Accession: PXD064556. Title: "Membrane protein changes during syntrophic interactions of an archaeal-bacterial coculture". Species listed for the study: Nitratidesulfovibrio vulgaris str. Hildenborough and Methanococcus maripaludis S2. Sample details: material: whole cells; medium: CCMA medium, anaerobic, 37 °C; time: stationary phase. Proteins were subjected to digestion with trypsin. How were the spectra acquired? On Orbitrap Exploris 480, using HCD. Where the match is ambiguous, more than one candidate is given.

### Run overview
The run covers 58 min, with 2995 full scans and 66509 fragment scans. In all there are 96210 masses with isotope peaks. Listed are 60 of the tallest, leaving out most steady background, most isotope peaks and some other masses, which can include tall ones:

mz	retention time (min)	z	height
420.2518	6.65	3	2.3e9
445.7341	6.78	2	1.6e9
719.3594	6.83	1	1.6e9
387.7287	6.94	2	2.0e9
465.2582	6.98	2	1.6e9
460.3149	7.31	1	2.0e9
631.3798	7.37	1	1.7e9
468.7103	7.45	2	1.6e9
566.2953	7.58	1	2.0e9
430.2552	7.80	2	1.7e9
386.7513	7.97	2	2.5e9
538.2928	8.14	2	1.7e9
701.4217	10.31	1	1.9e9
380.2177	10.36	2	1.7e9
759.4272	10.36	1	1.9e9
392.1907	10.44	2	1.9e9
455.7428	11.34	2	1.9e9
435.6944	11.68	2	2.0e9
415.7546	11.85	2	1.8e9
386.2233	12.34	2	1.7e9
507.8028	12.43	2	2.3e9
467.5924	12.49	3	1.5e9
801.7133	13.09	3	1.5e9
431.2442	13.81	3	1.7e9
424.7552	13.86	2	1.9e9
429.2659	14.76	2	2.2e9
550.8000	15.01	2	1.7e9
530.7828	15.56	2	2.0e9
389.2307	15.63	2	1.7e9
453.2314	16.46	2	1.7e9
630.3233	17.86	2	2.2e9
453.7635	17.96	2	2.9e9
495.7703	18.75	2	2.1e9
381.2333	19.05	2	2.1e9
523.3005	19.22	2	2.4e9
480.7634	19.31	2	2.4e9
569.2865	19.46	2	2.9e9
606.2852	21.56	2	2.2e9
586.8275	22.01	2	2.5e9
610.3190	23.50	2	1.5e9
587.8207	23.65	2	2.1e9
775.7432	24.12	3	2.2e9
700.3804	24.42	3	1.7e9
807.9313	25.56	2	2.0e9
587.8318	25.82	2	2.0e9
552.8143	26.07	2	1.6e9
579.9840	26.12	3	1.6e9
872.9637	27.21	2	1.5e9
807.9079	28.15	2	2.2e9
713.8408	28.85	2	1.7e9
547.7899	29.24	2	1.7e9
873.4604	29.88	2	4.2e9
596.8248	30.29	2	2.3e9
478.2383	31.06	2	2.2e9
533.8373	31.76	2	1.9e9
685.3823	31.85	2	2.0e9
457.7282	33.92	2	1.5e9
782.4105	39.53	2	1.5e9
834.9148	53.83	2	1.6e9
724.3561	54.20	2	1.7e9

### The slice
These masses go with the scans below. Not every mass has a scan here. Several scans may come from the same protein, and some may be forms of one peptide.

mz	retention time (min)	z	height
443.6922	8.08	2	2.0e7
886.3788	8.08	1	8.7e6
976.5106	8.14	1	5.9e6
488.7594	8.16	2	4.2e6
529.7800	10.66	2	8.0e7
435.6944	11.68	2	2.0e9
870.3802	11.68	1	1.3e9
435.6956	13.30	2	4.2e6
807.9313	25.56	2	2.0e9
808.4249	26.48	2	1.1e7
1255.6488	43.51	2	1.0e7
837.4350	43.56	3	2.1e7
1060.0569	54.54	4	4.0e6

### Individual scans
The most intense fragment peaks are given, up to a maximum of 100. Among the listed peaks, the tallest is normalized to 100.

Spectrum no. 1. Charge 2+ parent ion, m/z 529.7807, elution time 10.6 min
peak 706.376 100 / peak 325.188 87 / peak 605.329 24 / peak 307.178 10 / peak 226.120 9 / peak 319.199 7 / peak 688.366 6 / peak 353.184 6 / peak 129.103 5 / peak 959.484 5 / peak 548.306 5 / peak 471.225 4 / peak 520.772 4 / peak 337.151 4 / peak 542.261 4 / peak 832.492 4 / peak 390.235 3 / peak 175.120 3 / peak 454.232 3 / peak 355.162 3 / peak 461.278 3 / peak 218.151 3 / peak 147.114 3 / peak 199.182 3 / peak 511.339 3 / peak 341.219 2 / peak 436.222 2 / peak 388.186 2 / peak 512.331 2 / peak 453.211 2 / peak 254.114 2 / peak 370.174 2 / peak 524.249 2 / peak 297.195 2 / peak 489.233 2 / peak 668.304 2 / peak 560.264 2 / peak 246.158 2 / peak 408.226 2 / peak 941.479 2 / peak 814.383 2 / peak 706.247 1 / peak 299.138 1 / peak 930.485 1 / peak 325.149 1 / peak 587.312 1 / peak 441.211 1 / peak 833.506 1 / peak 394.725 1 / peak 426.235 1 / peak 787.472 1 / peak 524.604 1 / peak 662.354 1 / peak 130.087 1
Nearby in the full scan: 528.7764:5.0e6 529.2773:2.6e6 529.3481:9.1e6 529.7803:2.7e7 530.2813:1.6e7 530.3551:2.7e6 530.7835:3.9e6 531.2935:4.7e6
Ranking:
* VN[-17.0265]GVTGSAATAK - 70%
Peak labels: 129.103 y1-H2O, 130.087 y1-NH3, 147.114 y1, 218.151 y2, 226.120 a3, 254.114 b3, 319.199 y3, 325.188 a4, 353.184 b4, 355.162 internal N[-17.0265]GVT, 390.235 y4, 426.235 a5, 436.222 b5-H2O, 454.232 b5, 461.278 y5, 520.772 precursor-H2O²⁺, 548.306 y6, 587.312 y7-H2O, 605.329 y7, 688.366 y8-H2O, 706.376 y8, 941.479 y11-H2O, 959.484 y11

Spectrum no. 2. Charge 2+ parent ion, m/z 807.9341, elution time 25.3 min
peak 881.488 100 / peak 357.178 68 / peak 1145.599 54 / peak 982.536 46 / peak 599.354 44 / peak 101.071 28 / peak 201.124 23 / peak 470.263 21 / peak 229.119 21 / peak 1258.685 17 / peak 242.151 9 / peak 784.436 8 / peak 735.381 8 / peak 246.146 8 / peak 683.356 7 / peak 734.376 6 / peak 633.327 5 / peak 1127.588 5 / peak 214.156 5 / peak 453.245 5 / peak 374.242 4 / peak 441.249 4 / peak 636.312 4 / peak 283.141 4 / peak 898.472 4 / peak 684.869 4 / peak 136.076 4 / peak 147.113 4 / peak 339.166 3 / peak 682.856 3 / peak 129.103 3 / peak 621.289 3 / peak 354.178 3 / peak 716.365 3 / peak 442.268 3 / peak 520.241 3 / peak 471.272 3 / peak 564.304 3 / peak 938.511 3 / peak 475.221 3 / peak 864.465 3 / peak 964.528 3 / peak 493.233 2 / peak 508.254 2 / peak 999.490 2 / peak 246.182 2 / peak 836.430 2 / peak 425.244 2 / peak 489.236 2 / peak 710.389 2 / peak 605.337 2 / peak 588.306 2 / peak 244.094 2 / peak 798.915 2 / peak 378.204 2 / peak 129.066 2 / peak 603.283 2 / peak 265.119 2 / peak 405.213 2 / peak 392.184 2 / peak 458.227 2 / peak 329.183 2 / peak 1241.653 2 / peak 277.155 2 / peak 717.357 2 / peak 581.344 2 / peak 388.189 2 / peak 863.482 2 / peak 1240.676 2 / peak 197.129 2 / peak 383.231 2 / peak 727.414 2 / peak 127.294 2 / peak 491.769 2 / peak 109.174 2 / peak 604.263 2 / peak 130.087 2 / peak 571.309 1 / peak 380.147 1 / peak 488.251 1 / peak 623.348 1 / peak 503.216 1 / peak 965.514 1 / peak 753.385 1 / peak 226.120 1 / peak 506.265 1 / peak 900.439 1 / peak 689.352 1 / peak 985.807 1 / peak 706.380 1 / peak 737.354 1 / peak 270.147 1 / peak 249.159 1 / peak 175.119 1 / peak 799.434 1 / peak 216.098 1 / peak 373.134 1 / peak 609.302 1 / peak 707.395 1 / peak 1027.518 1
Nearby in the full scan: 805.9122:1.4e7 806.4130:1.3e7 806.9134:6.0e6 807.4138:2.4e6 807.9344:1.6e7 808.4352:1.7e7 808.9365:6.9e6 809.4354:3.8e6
Ranking:
* DLQIYTPGQPQGAVK - 99%
Peak labels: 101.071 imm Q, 129.066 internal GA, 129.103 y1-H2O, 130.087 y1-NH3, 136.076 imm Y, 147.113 y1, 201.124 a2, 214.156 internal LQ-CO, 226.120 internal QP, 229.119 b2, 242.151 internal LQ, 246.182 y2, 249.159 internal IY-CO, 265.119 internal YT, 277.155 internal IY, 283.141 internal PGQ, 329.183 a3, 339.166 b3-H2O, 354.178 internal QPQ, 357.178 b3, 374.242 y4, 378.204 internal IYT, 405.213 internal QIY, 441.249 y9²⁺, 442.268 a4, 453.245 internal PQGAV, 470.263 b4, 491.769 y10²⁺, 506.265 internal QIYT, 508.254 internal PGQPQ, 599.354 y6, 633.327 b5, 684.869 y13-H2O²⁺, 706.380 a6, 710.389 y7-NH3, 716.365 b6-H2O, 727.414 y7, 734.376 b6, 784.436 y8, 864.465 y9-NH3, 881.488 y9, 964.528 y10-H2O, 965.514 y10-NH3, 982.536 y10, 999.490 b9-NH3, 1127.588 y11-H2O, 1145.599 y11, 1240.676 y12-H2O, 1241.653 y12-NH3, 1258.685 y12

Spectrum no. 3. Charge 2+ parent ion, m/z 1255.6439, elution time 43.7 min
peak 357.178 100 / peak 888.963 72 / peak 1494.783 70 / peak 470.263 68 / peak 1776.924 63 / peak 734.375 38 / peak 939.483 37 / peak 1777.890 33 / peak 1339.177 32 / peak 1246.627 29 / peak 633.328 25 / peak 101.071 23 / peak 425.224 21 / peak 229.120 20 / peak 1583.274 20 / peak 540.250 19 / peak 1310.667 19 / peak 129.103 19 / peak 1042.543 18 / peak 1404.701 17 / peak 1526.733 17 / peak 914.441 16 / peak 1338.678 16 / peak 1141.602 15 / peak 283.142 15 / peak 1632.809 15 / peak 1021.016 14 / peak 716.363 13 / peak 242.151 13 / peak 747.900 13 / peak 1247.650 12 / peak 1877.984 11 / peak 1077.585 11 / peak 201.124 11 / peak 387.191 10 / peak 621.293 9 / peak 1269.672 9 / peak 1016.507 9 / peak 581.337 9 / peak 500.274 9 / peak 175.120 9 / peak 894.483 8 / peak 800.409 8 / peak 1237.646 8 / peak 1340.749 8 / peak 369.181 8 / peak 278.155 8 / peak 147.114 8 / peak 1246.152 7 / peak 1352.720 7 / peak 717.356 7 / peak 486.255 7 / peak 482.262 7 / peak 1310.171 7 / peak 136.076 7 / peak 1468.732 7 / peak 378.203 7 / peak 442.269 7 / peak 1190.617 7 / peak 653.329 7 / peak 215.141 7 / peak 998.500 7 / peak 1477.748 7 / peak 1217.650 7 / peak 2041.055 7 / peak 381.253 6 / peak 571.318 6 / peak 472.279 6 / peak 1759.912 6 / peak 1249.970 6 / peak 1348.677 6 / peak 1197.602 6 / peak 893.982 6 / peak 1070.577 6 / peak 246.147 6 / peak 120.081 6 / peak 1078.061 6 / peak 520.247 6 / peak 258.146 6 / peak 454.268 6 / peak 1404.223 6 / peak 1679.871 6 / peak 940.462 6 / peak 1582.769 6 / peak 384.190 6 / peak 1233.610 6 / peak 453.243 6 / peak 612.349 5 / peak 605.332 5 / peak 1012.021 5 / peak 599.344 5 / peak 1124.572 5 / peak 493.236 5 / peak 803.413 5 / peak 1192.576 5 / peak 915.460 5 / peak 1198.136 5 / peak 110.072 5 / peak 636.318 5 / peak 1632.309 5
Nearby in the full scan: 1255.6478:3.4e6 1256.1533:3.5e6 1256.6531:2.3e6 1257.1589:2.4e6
Compared with scan 2, the neutral mass is about 895.42 Da heavier. The peaks in common include that scan's b2, b3, b4, b5, b6 and y1. Moved by the same mass: scan 2's y2 to 1141.602 (y9 here), y4 to 1269.672 (y11 here), y6 to 1494.783 (y13 here), y8 to 1679.871 (y15 here), y9 to 1776.924 (y16 here).
Ranking:
* DLQIYTPGQPQGAVKNFIDFMK - 99%
Peak labels: 101.071 imm Q, 120.081 imm F, 129.103 y1-H2O, 136.076 imm Y, 147.114 y1, 201.124 a2, 229.120 b2, 242.151 internal LQ, 278.155 y2, 283.142 internal PGQ, 357.178 b3, 378.203 internal IYT, 384.190 internal TPGQ, 425.224 y3, 442.269 a4, 453.243 b4-NH3, 470.263 b4, 540.250 y4, 605.332 a5, 633.328 b5, 636.318 y5-NH3, 653.329 y5, 716.363 b6-H2O, 717.356 b6-NH3, 734.375 b6, 747.900 y13²⁺, 800.409 y6, 803.413 y14-NH3²⁺, 888.963 y16²⁺, 914.441 y7, 939.483 y17²⁺, 998.500 b9-H2O, 1012.021 y18-H2O²⁺, 1016.507 b9, 1021.016 y18²⁺, 1042.543 y8, 1124.572 y9-NH3, 1141.602 y9, 1198.136 y21²⁺, 1246.627 precursor-H2O²⁺, 1269.672 y11, 1468.732 b14, 1477.748 y13-NH3, 1494.783 y13, 1679.871 y15, 1759.912 y16-NH3, 1776.924 y16, 1877.984 y17, 2041.055 y18

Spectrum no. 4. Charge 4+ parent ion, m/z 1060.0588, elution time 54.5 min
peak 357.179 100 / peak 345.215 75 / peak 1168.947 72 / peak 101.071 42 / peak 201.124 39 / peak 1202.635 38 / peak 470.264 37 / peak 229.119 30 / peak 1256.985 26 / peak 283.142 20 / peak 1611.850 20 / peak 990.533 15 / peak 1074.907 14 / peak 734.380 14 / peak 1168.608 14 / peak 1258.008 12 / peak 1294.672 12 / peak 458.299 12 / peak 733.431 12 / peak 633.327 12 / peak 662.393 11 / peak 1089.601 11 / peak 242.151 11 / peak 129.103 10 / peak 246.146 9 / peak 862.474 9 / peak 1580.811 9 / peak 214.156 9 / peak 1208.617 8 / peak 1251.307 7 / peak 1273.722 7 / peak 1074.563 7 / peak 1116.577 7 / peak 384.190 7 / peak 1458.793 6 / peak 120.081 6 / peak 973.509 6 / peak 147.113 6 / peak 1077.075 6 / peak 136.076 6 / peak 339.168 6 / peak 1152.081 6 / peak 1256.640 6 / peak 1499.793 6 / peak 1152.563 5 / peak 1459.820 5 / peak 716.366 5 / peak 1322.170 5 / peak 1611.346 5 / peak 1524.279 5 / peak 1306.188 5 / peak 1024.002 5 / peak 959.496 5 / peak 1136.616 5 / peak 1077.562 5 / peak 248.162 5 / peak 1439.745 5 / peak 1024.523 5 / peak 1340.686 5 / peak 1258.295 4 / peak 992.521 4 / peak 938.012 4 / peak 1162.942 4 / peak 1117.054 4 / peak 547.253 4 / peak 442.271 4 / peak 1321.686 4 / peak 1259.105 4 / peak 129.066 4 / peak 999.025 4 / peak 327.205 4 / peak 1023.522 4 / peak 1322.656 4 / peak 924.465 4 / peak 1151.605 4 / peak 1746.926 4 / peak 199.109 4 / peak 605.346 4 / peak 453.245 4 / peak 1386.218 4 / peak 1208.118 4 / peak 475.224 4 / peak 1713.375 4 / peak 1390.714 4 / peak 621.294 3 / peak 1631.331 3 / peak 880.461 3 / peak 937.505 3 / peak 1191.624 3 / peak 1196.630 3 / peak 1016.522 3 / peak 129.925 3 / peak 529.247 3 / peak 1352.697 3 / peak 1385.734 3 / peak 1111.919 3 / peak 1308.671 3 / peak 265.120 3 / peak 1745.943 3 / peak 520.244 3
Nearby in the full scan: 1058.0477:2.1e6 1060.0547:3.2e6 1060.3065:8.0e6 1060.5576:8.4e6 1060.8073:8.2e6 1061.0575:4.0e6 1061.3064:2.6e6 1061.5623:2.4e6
Compared with scan 3, this peptide measures about 1726.93 Da heavier. The peaks in common include that scan's b2, b3, b4, b5, b6, b9 and y1. Moved by the same mass, divided by the ion's charge: that scan's y13²⁺ to 1611.346 (y30²⁺ here).
Ranking:
* DLQIYTPGQPQGAVKNFIDFMKSAEGQALVQEAGFIPTK - 99%
Peak labels: 101.071 imm Q, 120.081 imm F, 129.066 internal GA, 129.103 y1-H2O, 136.076 imm Y, 147.113 y1, 199.109 internal TP, 201.124 a2, 214.156 internal LQ-CO, 229.119 b2, 242.151 internal LQ, 248.162 y2, 265.120 internal YT, 283.142 internal PGQ, 327.205 y3-H2O, 339.168 b3-H2O, 345.215 y3, 357.179 b3, 384.190 internal TPGQ, 442.271 a4, 453.245 internal PQGAV, 458.299 y4, 470.264 b4, 633.327 b5, 662.393 y6, 716.366 b6-H2O, 733.431 y7, 734.380 b6, 862.474 y8, 937.505 y18²⁺, 938.012 y18²⁺ 13C, 973.509 y9-NH3, 990.533 y9, 1016.522 b9, 1074.563 y30³⁺, 1089.601 y10, 1168.608 y33³⁺, 1256.640 y35³⁺, 1273.722 y12, 1458.793 y14, 1611.346 y30²⁺

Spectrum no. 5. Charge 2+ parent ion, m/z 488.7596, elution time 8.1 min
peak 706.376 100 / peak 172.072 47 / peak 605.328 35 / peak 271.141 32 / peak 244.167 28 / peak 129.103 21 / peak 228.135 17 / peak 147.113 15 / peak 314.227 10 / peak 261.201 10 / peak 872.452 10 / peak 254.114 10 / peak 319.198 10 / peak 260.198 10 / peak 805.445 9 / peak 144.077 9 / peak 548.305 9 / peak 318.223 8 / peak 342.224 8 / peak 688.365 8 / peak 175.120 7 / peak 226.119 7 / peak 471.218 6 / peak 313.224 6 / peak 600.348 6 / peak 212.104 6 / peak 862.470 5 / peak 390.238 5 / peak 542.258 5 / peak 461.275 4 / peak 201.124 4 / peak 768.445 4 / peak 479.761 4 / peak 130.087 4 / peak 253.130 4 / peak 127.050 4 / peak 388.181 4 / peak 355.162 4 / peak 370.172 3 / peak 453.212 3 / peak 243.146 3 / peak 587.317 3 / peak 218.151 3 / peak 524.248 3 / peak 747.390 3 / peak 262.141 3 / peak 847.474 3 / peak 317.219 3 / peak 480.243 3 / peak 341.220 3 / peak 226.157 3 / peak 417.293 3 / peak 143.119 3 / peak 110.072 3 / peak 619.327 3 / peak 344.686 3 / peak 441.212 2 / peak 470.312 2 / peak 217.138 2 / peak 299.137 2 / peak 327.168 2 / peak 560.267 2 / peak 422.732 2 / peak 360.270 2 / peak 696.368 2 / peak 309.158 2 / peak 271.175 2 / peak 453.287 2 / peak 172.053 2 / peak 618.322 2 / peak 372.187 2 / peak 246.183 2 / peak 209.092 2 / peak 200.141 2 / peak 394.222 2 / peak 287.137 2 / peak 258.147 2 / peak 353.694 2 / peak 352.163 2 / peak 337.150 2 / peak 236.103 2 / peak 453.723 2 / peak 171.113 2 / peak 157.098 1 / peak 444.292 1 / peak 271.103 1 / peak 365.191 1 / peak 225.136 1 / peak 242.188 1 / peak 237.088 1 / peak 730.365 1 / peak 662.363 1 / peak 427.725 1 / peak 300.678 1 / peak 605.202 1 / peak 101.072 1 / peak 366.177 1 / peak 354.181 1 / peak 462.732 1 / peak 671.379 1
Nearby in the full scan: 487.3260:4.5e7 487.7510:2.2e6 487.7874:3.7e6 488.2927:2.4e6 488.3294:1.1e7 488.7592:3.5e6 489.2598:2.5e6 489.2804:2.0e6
Ranking:
* NGVTGSAATAK - 99%
Peak labels: 129.103 y1-H2O, 130.087 y1-NH3, 144.077 a2, 147.113 y1, 157.098 internal GV, 172.072 b2, 200.141 y2-H2O, 201.124 y2-NH3, 218.151 y2, 243.146 a3, 253.130 b3-H2O, 254.114 b3-NH3, 258.147 internal GVT, 271.141 b3, 287.137 internal GSAA, 319.198 y3, 344.686 y8-H2O²⁺, 353.694 y8²⁺, 354.181 b4-H2O, 355.162 b4-NH3, 372.187 b4, 390.238 y4, 394.222 y9-H2O²⁺, 422.732 y10-H2O²⁺, 461.275 y5, 479.761 precursor-H2O²⁺, 480.243 precursor-NH3²⁺, 548.305 y6, 587.317 y7-H2O, 605.328 y7, 688.365 y8-H2O, 706.376 y8, 805.445 y9, 862.470 y10

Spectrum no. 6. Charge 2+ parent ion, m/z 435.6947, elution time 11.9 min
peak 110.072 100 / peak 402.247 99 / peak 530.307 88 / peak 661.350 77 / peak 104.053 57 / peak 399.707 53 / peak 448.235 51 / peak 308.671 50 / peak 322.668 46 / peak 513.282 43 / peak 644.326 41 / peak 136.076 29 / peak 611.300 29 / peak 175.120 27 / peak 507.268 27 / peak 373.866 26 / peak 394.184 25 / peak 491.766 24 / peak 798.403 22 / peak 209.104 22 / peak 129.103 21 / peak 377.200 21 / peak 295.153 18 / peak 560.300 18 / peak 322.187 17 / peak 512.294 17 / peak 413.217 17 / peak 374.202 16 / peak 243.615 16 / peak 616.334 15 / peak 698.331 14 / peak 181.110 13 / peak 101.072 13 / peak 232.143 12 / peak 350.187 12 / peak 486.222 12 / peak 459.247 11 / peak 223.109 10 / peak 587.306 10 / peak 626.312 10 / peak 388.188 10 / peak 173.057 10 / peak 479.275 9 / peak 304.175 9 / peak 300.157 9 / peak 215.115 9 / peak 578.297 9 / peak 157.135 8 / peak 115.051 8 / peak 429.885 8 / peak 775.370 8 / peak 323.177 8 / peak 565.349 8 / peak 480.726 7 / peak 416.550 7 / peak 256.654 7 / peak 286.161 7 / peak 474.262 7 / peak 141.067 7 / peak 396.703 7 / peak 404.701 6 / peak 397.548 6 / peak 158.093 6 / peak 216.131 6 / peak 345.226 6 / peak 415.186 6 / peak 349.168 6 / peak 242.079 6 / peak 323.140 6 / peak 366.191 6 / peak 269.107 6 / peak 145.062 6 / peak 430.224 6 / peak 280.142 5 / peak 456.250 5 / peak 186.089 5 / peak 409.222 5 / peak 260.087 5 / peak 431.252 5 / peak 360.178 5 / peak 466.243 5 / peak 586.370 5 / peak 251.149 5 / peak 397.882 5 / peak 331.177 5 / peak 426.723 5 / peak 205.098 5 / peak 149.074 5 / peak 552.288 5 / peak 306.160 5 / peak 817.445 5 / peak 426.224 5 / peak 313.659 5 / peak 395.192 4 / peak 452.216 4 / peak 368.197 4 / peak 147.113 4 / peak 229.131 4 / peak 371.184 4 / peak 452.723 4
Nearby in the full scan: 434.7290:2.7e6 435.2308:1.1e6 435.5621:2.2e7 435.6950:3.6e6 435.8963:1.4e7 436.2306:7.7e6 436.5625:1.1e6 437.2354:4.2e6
Ranking:
* DGSYAMAR - 99%
Peak labels: 104.053 imm M, 136.076 imm Y, 145.062 a2, 158.093 y1-NH3, 173.057 b2, 175.120 y1, 229.131 y2-NH3, 242.079 b3-H2O, 260.087 b3, 377.200 y3, 430.224 y4-H2O, 448.235 y4, 611.300 y5, 698.331 y6

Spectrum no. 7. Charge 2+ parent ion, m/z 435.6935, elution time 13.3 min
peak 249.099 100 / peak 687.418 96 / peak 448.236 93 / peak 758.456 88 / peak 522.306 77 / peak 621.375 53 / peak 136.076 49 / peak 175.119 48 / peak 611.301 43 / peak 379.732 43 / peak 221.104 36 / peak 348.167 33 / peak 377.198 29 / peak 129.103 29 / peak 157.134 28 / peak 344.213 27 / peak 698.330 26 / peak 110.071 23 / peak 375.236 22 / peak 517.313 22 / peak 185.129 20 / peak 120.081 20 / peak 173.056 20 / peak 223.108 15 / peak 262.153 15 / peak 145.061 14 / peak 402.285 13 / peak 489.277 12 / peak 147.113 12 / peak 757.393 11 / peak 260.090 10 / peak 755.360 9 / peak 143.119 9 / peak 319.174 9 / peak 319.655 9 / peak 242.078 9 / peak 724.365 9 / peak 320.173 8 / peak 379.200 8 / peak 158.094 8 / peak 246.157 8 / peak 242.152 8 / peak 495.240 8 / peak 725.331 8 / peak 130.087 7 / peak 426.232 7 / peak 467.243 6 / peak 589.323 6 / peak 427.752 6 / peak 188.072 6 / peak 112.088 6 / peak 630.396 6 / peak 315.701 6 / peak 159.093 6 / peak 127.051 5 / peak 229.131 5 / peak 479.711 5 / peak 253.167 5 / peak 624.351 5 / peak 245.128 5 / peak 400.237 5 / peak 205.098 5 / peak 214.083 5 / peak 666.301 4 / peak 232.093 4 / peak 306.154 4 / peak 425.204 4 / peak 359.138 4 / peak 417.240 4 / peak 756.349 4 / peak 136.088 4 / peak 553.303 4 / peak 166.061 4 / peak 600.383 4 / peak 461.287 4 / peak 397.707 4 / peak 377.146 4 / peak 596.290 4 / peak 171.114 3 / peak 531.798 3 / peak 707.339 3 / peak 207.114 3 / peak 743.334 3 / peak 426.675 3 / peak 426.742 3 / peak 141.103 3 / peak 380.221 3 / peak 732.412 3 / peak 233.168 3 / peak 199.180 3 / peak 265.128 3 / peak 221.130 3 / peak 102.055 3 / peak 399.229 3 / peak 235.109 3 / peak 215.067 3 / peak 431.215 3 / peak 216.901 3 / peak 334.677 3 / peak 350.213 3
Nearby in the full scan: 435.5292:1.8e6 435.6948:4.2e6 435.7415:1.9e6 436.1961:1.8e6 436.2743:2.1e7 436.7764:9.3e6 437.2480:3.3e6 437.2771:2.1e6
Same precursor as scan 6. Shared peaks include scan 6's b2, b3, y1, y3, y4, y5 and y6.
Ranking:
* DGSYAMAR - 99%
Peak labels: 112.088 imm R-NH3, 136.076 imm Y, 145.061 a2, 158.094 y1-NH3, 173.056 b2, 175.119 y1, 229.131 y2-NH3, 232.093 a3, 242.078 b3-H2O, 246.157 y2, 260.090 b3, 306.154 y5²⁺, 377.198 y3, 448.236 y4, 611.301 y5, 698.330 y6, 755.360 y7
Looks chimeric with: IAGLDVKR (2+, m/z 436.27): 185.129 b2, 242.152 b3, 402.285 y3, 517.313 y4, 630.396 y5, 687.418 y6, 758.456 y7

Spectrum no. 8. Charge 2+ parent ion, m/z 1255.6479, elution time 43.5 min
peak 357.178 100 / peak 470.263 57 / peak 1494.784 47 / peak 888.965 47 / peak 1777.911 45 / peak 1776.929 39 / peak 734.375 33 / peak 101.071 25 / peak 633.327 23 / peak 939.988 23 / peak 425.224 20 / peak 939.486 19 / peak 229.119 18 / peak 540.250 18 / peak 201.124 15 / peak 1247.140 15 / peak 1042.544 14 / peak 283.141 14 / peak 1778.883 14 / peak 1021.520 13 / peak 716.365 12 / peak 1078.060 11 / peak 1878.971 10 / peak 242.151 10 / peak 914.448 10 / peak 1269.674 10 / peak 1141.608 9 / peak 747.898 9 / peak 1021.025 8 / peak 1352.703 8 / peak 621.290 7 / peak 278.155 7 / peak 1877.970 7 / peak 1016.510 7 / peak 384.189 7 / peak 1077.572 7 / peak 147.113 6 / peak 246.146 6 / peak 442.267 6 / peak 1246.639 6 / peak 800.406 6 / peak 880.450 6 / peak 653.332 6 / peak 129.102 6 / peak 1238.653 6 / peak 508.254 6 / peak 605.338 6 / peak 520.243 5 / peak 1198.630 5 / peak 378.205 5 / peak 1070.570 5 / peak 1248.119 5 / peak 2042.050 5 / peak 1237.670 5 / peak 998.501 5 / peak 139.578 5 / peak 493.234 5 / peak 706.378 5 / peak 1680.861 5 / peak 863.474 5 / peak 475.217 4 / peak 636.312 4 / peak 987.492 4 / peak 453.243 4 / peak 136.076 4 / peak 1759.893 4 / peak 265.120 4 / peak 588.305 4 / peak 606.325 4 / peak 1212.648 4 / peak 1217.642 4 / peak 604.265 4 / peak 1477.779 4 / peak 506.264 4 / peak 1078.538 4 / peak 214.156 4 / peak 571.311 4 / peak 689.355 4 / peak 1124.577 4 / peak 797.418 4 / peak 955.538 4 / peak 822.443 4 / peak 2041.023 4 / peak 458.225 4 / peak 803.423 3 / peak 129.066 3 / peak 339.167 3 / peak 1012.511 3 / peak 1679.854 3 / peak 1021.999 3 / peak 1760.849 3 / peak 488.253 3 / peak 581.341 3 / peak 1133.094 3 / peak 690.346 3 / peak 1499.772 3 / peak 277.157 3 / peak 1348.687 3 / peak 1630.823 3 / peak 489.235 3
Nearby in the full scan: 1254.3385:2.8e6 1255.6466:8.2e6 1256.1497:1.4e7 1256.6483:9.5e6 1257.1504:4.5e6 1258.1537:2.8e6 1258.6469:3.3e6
The same precursor as scan 3 and at about the same time. The peaks in common include scan 3's y13²⁺, y15, y16, y16²⁺, y17, y17²⁺, y18 and y18²⁺.
Ranking:
* DLQIYTPGQPQGAVKNFIDFMK - 99%
Peak labels: 101.071 imm Q, 129.066 internal GA, 129.102 y1-H2O, 136.076 imm Y, 147.113 y1, 201.124 a2, 214.156 internal LQ-CO, 229.119 b2, 242.151 internal LQ, 265.120 internal YT, 277.157 internal IY, 278.155 y2, 283.141 internal PGQ, 339.167 b3-H2O, 357.178 b3, 378.205 internal IYT, 384.189 internal TPGQ, 425.224 y3, 442.267 a4, 470.263 b4, 506.264 internal QIYT, 508.254 internal PGQPQ, 540.250 y4, 581.341 internal PQGAVK, 633.327 b5, 636.312 y5-NH3, 653.332 y5, 706.378 a6, 716.365 b6-H2O, 734.375 b6, 747.898 y13²⁺, 800.406 y6, 880.450 y16-NH3²⁺, 888.965 y16²⁺, 914.448 y7, 939.486 y17²⁺, 939.988 y17²⁺ 13C, 998.501 b9-H2O, 1012.511 y18-NH3²⁺, 1016.510 b9, 1021.025 y18²⁺, 1021.520 y18²⁺ 13C, 1042.544 y8, 1124.577 y9-NH3, 1141.608 y9, 1212.648 y10, 1246.639 precursor-H2O²⁺, 1247.140 precursor-NH3²⁺, 1269.674 y11, 1494.784 y13, 1679.854 y15, 1680.861 y15 13C, 1759.893 y16-NH3, 1776.929 y16, 1877.970 y17, 1878.971 y17 13C, 2041.023 y18

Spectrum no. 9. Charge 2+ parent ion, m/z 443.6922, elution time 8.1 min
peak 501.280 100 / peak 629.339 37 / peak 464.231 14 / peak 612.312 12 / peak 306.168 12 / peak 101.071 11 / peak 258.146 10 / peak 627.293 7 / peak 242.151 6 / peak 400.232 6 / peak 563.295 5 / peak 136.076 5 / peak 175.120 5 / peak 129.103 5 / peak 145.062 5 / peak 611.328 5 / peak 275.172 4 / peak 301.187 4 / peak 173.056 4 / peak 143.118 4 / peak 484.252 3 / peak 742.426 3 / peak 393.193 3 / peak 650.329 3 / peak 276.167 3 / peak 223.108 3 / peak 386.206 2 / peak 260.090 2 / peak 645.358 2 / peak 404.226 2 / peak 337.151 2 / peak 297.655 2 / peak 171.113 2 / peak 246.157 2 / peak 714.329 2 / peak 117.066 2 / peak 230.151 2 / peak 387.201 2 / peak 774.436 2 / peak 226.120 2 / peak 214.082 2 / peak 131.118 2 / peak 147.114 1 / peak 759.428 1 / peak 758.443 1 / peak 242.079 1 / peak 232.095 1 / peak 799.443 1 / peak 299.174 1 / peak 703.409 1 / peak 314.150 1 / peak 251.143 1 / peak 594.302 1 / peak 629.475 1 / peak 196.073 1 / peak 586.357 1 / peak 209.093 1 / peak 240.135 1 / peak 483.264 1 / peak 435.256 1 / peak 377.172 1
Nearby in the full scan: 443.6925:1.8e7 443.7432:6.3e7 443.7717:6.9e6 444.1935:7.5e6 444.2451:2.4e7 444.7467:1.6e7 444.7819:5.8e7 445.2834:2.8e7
Against scan 6, this peptide measures about 16.00 Da heavier. Shared peaks include that scan's b2, b3 and y1. Moved by the same mass: that scan's y3 to 393.193, y4 to 464.231, y5 to 627.293, y6 to 714.329.
Ranking:
* DGSYAM[+15.9949]AR - 99%
Peak labels: 136.076 imm Y, 145.062 a2, 173.056 b2, 175.120 y1, 232.095 a3, 242.079 b3-H2O, 246.157 y2, 260.090 b3, 314.150 y5²⁺, 377.172 y7-H2O²⁺, 393.193 y3, 400.232 y4-CH4SO, 464.231 y4, 563.295 y5-CH4SO, 627.293 y5, 650.329 y6-CH4SO, 714.329 y6
Looks chimeric with: SGIQPQTR (2+, m/z 443.74): 258.146 b3, 276.167 y2, 386.206 b4, 404.226 y3, 501.280 y4, 629.339 y5, 742.426 y6, 799.443 y7

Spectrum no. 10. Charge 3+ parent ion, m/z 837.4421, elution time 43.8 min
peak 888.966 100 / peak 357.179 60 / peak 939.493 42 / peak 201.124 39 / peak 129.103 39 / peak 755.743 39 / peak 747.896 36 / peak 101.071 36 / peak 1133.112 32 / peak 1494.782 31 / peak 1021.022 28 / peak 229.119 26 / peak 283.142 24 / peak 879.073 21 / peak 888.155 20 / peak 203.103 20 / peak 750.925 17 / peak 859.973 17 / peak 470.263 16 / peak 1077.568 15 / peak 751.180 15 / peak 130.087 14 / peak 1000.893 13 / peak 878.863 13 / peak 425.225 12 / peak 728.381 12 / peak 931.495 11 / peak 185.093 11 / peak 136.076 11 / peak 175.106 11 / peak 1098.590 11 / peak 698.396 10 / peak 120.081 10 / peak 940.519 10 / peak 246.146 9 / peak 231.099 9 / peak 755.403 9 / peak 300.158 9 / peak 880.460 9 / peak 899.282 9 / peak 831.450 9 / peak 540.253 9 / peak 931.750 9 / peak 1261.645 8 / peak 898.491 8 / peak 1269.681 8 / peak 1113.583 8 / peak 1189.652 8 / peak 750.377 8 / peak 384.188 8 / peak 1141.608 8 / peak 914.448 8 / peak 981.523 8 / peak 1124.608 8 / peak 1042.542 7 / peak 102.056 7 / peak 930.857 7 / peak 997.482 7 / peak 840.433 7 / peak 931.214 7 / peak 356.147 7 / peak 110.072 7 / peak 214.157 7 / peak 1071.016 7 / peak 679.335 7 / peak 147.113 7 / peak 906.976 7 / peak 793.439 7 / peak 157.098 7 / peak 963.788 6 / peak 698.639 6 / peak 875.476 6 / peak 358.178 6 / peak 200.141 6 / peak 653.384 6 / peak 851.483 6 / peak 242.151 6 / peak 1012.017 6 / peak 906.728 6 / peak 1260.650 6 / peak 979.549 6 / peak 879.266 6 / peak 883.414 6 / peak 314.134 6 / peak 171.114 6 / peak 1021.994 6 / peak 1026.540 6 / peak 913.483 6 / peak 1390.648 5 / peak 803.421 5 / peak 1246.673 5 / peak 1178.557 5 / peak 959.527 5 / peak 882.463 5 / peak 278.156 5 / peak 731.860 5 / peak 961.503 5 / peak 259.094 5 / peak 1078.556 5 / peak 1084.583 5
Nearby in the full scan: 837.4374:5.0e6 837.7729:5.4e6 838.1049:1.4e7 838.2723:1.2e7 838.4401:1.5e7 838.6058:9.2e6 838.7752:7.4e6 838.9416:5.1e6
Same neutral mass as scan 8, in a different charge state and at about the same time. The peaks in common include that scan's y8, y9, y11, y13, y13²⁺, y16²⁺, y17²⁺ and y18²⁺.
Ranking:
* DLQIYTPGQPQGAVKNFIDFMK - 90%
Peak labels: 101.071 imm Q, 120.081 imm F, 129.103 y1-H2O, 130.087 y1-NH3, 136.076 imm Y, 147.113 y1, 171.114 internal AV, 201.124 a2, 214.157 internal LQ-CO, 229.119 b2, 242.151 internal LQ, 278.156 y2, 283.142 internal PGQ, 357.179 b3, 384.188 internal TPGQ, 425.225 y3, 470.263 b4, 540.253 y4, 747.896 y13²⁺, 803.421 y14-NH3²⁺, 840.433 y15²⁺, 880.460 y16-NH3²⁺, 888.966 y16²⁺, 914.448 y7, 939.493 y17²⁺, 1012.017 y18-H2O²⁺, 1021.022 y18²⁺, 1042.542 y8, 1077.568 y19²⁺, 1113.583 b10, 1141.608 y9, 1269.681 y11, 1494.782 y13

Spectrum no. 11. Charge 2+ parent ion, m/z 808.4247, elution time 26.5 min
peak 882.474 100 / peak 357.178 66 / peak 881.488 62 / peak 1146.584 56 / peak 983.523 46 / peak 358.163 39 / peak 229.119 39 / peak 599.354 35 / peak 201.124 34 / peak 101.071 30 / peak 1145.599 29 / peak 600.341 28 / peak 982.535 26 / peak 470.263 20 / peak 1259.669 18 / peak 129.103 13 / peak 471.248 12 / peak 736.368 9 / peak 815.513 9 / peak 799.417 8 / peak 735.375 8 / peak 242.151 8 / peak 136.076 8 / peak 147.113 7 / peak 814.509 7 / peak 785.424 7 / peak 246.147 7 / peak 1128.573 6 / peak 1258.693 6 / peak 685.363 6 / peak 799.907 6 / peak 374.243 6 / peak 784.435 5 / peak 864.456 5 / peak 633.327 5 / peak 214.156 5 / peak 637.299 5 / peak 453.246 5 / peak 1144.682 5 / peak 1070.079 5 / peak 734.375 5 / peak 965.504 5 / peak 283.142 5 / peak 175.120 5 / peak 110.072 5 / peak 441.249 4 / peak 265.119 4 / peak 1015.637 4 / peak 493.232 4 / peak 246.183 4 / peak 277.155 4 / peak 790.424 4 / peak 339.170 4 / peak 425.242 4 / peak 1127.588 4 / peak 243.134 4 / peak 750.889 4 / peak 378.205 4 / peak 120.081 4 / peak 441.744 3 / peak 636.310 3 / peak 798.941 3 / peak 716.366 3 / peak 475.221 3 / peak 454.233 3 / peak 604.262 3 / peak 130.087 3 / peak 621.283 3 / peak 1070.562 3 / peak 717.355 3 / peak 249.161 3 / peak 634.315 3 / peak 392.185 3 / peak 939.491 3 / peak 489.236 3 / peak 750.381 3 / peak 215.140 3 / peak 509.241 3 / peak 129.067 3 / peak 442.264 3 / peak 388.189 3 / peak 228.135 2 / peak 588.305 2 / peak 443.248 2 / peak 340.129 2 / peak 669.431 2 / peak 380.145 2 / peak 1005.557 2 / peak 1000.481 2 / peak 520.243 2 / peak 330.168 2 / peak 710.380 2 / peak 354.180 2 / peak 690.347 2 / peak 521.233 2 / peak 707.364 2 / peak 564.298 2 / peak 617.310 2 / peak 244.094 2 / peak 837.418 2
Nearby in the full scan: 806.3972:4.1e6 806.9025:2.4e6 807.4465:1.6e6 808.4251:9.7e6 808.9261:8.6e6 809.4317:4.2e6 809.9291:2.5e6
Against scan 2, the neutral mass is about 0.98 Da heavier. Shared peaks include that scan's b3, b4, b5, b6, y1, y2, y4 and y6. Moved by the same mass, divided by the ion's charge: that scan's y8 to 785.424, y9 to 882.474, y9²⁺ to 441.744, y10 to 983.523, y11 to 1146.584.
Ranking:
* DLQIYTPGQ[+0.9840]PQGAVK - 55%
* DLQIYTPGQPQ[+0.9840]GAVK - 30%
Too few site-determining ions to place the modification firmly.
Peak labels for the leading candidate: 101.071 imm Q, 129.067 internal GA, 129.103 y1-H2O, 130.087 y1-NH3, 136.076 imm Y, 147.113 y1, 201.124 a2, 214.156 internal LQ-CO, 228.135 internal GAV, 229.119 b2, 242.151 internal LQ, 246.183 y2, 249.161 internal IY-CO, 265.119 internal YT, 277.155 internal IY, 283.142 internal PQG, 339.170 b3-H2O, 354.180 internal PQGA, 357.178 b3, 374.243 y4, 378.205 internal IYT, 441.744 y9²⁺, 442.264 a4, 453.246 internal PQGAV, 470.263 b4, 509.241 internal PGQ[+0.9840]PQ, 599.354 y6, 633.327 b5, 685.363 y13-H2O²⁺, 716.366 b6-H2O, 717.355 b6-NH3, 734.375 b6, 785.424 y8, 799.417 precursor-H2O²⁺, 799.907 precursor-NH3²⁺, 882.474 y9, 965.504 y10-H2O, 983.523 y10, 1128.573 y11-H2O, 1146.584 y11, 1259.669 y12

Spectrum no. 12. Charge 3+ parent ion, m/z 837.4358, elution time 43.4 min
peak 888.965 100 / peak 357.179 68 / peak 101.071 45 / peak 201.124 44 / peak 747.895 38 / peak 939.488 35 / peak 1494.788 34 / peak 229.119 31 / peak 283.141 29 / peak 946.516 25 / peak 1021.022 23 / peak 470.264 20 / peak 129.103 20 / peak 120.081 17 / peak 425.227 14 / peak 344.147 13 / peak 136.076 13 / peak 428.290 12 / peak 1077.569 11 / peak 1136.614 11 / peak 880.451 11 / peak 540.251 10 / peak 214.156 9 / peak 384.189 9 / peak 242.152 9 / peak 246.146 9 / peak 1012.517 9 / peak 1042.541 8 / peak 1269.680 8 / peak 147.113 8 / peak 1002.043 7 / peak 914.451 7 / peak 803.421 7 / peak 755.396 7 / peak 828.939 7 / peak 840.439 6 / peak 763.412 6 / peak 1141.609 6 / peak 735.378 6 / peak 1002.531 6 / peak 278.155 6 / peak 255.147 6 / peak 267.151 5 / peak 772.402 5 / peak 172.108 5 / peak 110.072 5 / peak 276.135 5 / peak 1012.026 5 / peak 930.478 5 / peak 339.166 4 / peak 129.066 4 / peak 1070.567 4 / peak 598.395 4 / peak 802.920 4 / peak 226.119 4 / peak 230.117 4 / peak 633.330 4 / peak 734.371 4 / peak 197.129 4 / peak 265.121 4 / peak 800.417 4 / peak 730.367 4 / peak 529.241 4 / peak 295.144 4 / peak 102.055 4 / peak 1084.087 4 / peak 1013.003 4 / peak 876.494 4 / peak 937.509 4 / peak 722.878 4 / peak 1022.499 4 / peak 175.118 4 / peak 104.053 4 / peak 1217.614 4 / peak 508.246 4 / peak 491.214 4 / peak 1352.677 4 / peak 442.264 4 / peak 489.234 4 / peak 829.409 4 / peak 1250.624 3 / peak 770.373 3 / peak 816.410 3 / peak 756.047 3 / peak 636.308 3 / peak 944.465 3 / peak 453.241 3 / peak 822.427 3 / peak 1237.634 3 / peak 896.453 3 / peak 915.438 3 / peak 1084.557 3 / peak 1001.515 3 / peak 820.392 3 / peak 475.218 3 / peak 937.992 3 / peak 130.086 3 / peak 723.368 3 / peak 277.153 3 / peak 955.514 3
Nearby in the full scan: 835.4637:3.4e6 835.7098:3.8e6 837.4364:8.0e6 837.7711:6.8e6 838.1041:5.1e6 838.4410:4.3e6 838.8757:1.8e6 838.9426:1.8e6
The same neutral mass as scan 8, at another charge and at about the same time. Shared peaks include that scan's y8, y9, y11, y13, y13²⁺, y16²⁺, y17²⁺ and y18²⁺.
Ranking:
* DLQIYTPGQPQGAVKNFIDFMK - 99%
Peak labels: 101.071 imm Q, 104.053 imm M, 120.081 imm F, 129.066 internal GA, 129.103 y1-H2O, 130.086 y1-NH3, 136.076 imm Y, 147.113 y1, 201.124 a2, 214.156 internal LQ-CO, 226.119 internal QP, 229.119 b2, 242.152 internal LQ, 265.121 internal YT, 278.155 y2, 283.141 internal PGQ, 339.166 b3-H2O, 357.179 b3, 384.189 internal TPGQ, 425.227 y3, 453.241 b4-NH3, 470.264 b4, 540.251 y4, 633.330 b5, 636.308 y5-NH3, 734.371 b6, 747.895 y13²⁺, 800.417 y6, 802.920 y14-H2O²⁺, 803.421 y14-NH3²⁺, 840.439 y15²⁺, 880.451 y16-NH3²⁺, 888.965 y16²⁺, 914.451 y7, 930.478 y17-H2O²⁺, 939.488 y17²⁺, 1012.026 y18-H2O²⁺, 1012.517 y18-NH3²⁺, 1021.022 y18²⁺, 1042.541 y8, 1077.569 y19²⁺, 1141.609 y9, 1269.680 y11, 1494.788 y13

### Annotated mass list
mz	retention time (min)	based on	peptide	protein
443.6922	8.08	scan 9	DGSYAM[+15.9949]AR	pstS
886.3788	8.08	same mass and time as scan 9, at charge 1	DGSYAM[+15.9949]AR	pstS
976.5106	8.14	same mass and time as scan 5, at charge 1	NGVTGSAATAK	pstS
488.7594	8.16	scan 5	NGVTGSAATAK	pstS
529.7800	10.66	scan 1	VN[-17.0265]GVTGSAATAK (uncertain)	pstS, if the peptide is right
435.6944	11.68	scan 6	DGSYAMAR	pstS
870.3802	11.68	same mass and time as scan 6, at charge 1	DGSYAMAR	pstS
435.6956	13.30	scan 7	DGSYAMAR	pstS
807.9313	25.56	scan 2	DLQIYTPGQPQGAVK	pstS
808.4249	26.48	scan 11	DLQIYTPGQ[+0.9840]PQGAVK (site uncertain)	pstS
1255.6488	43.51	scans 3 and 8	DLQIYTPGQPQGAVKNFIDFMK	pstS
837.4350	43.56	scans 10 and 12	DLQIYTPGQPQGAVKNFIDFMK	pstS
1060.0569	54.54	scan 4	DLQIYTPGQPQGAVKNFIDFMKSAEGQALVQEAGFIPTK	pstS

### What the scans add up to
- Scans 2, 3, 4, 5, 6, 7, 8, 9, 10, 11 and 12: 5 peptides of Phosphate-binding protein (pstS, Q728X5, Nitratidesulfovibrio vulgaris). These scans cover residues 213-270 of its 270 residues. Scan 1 may belong here too.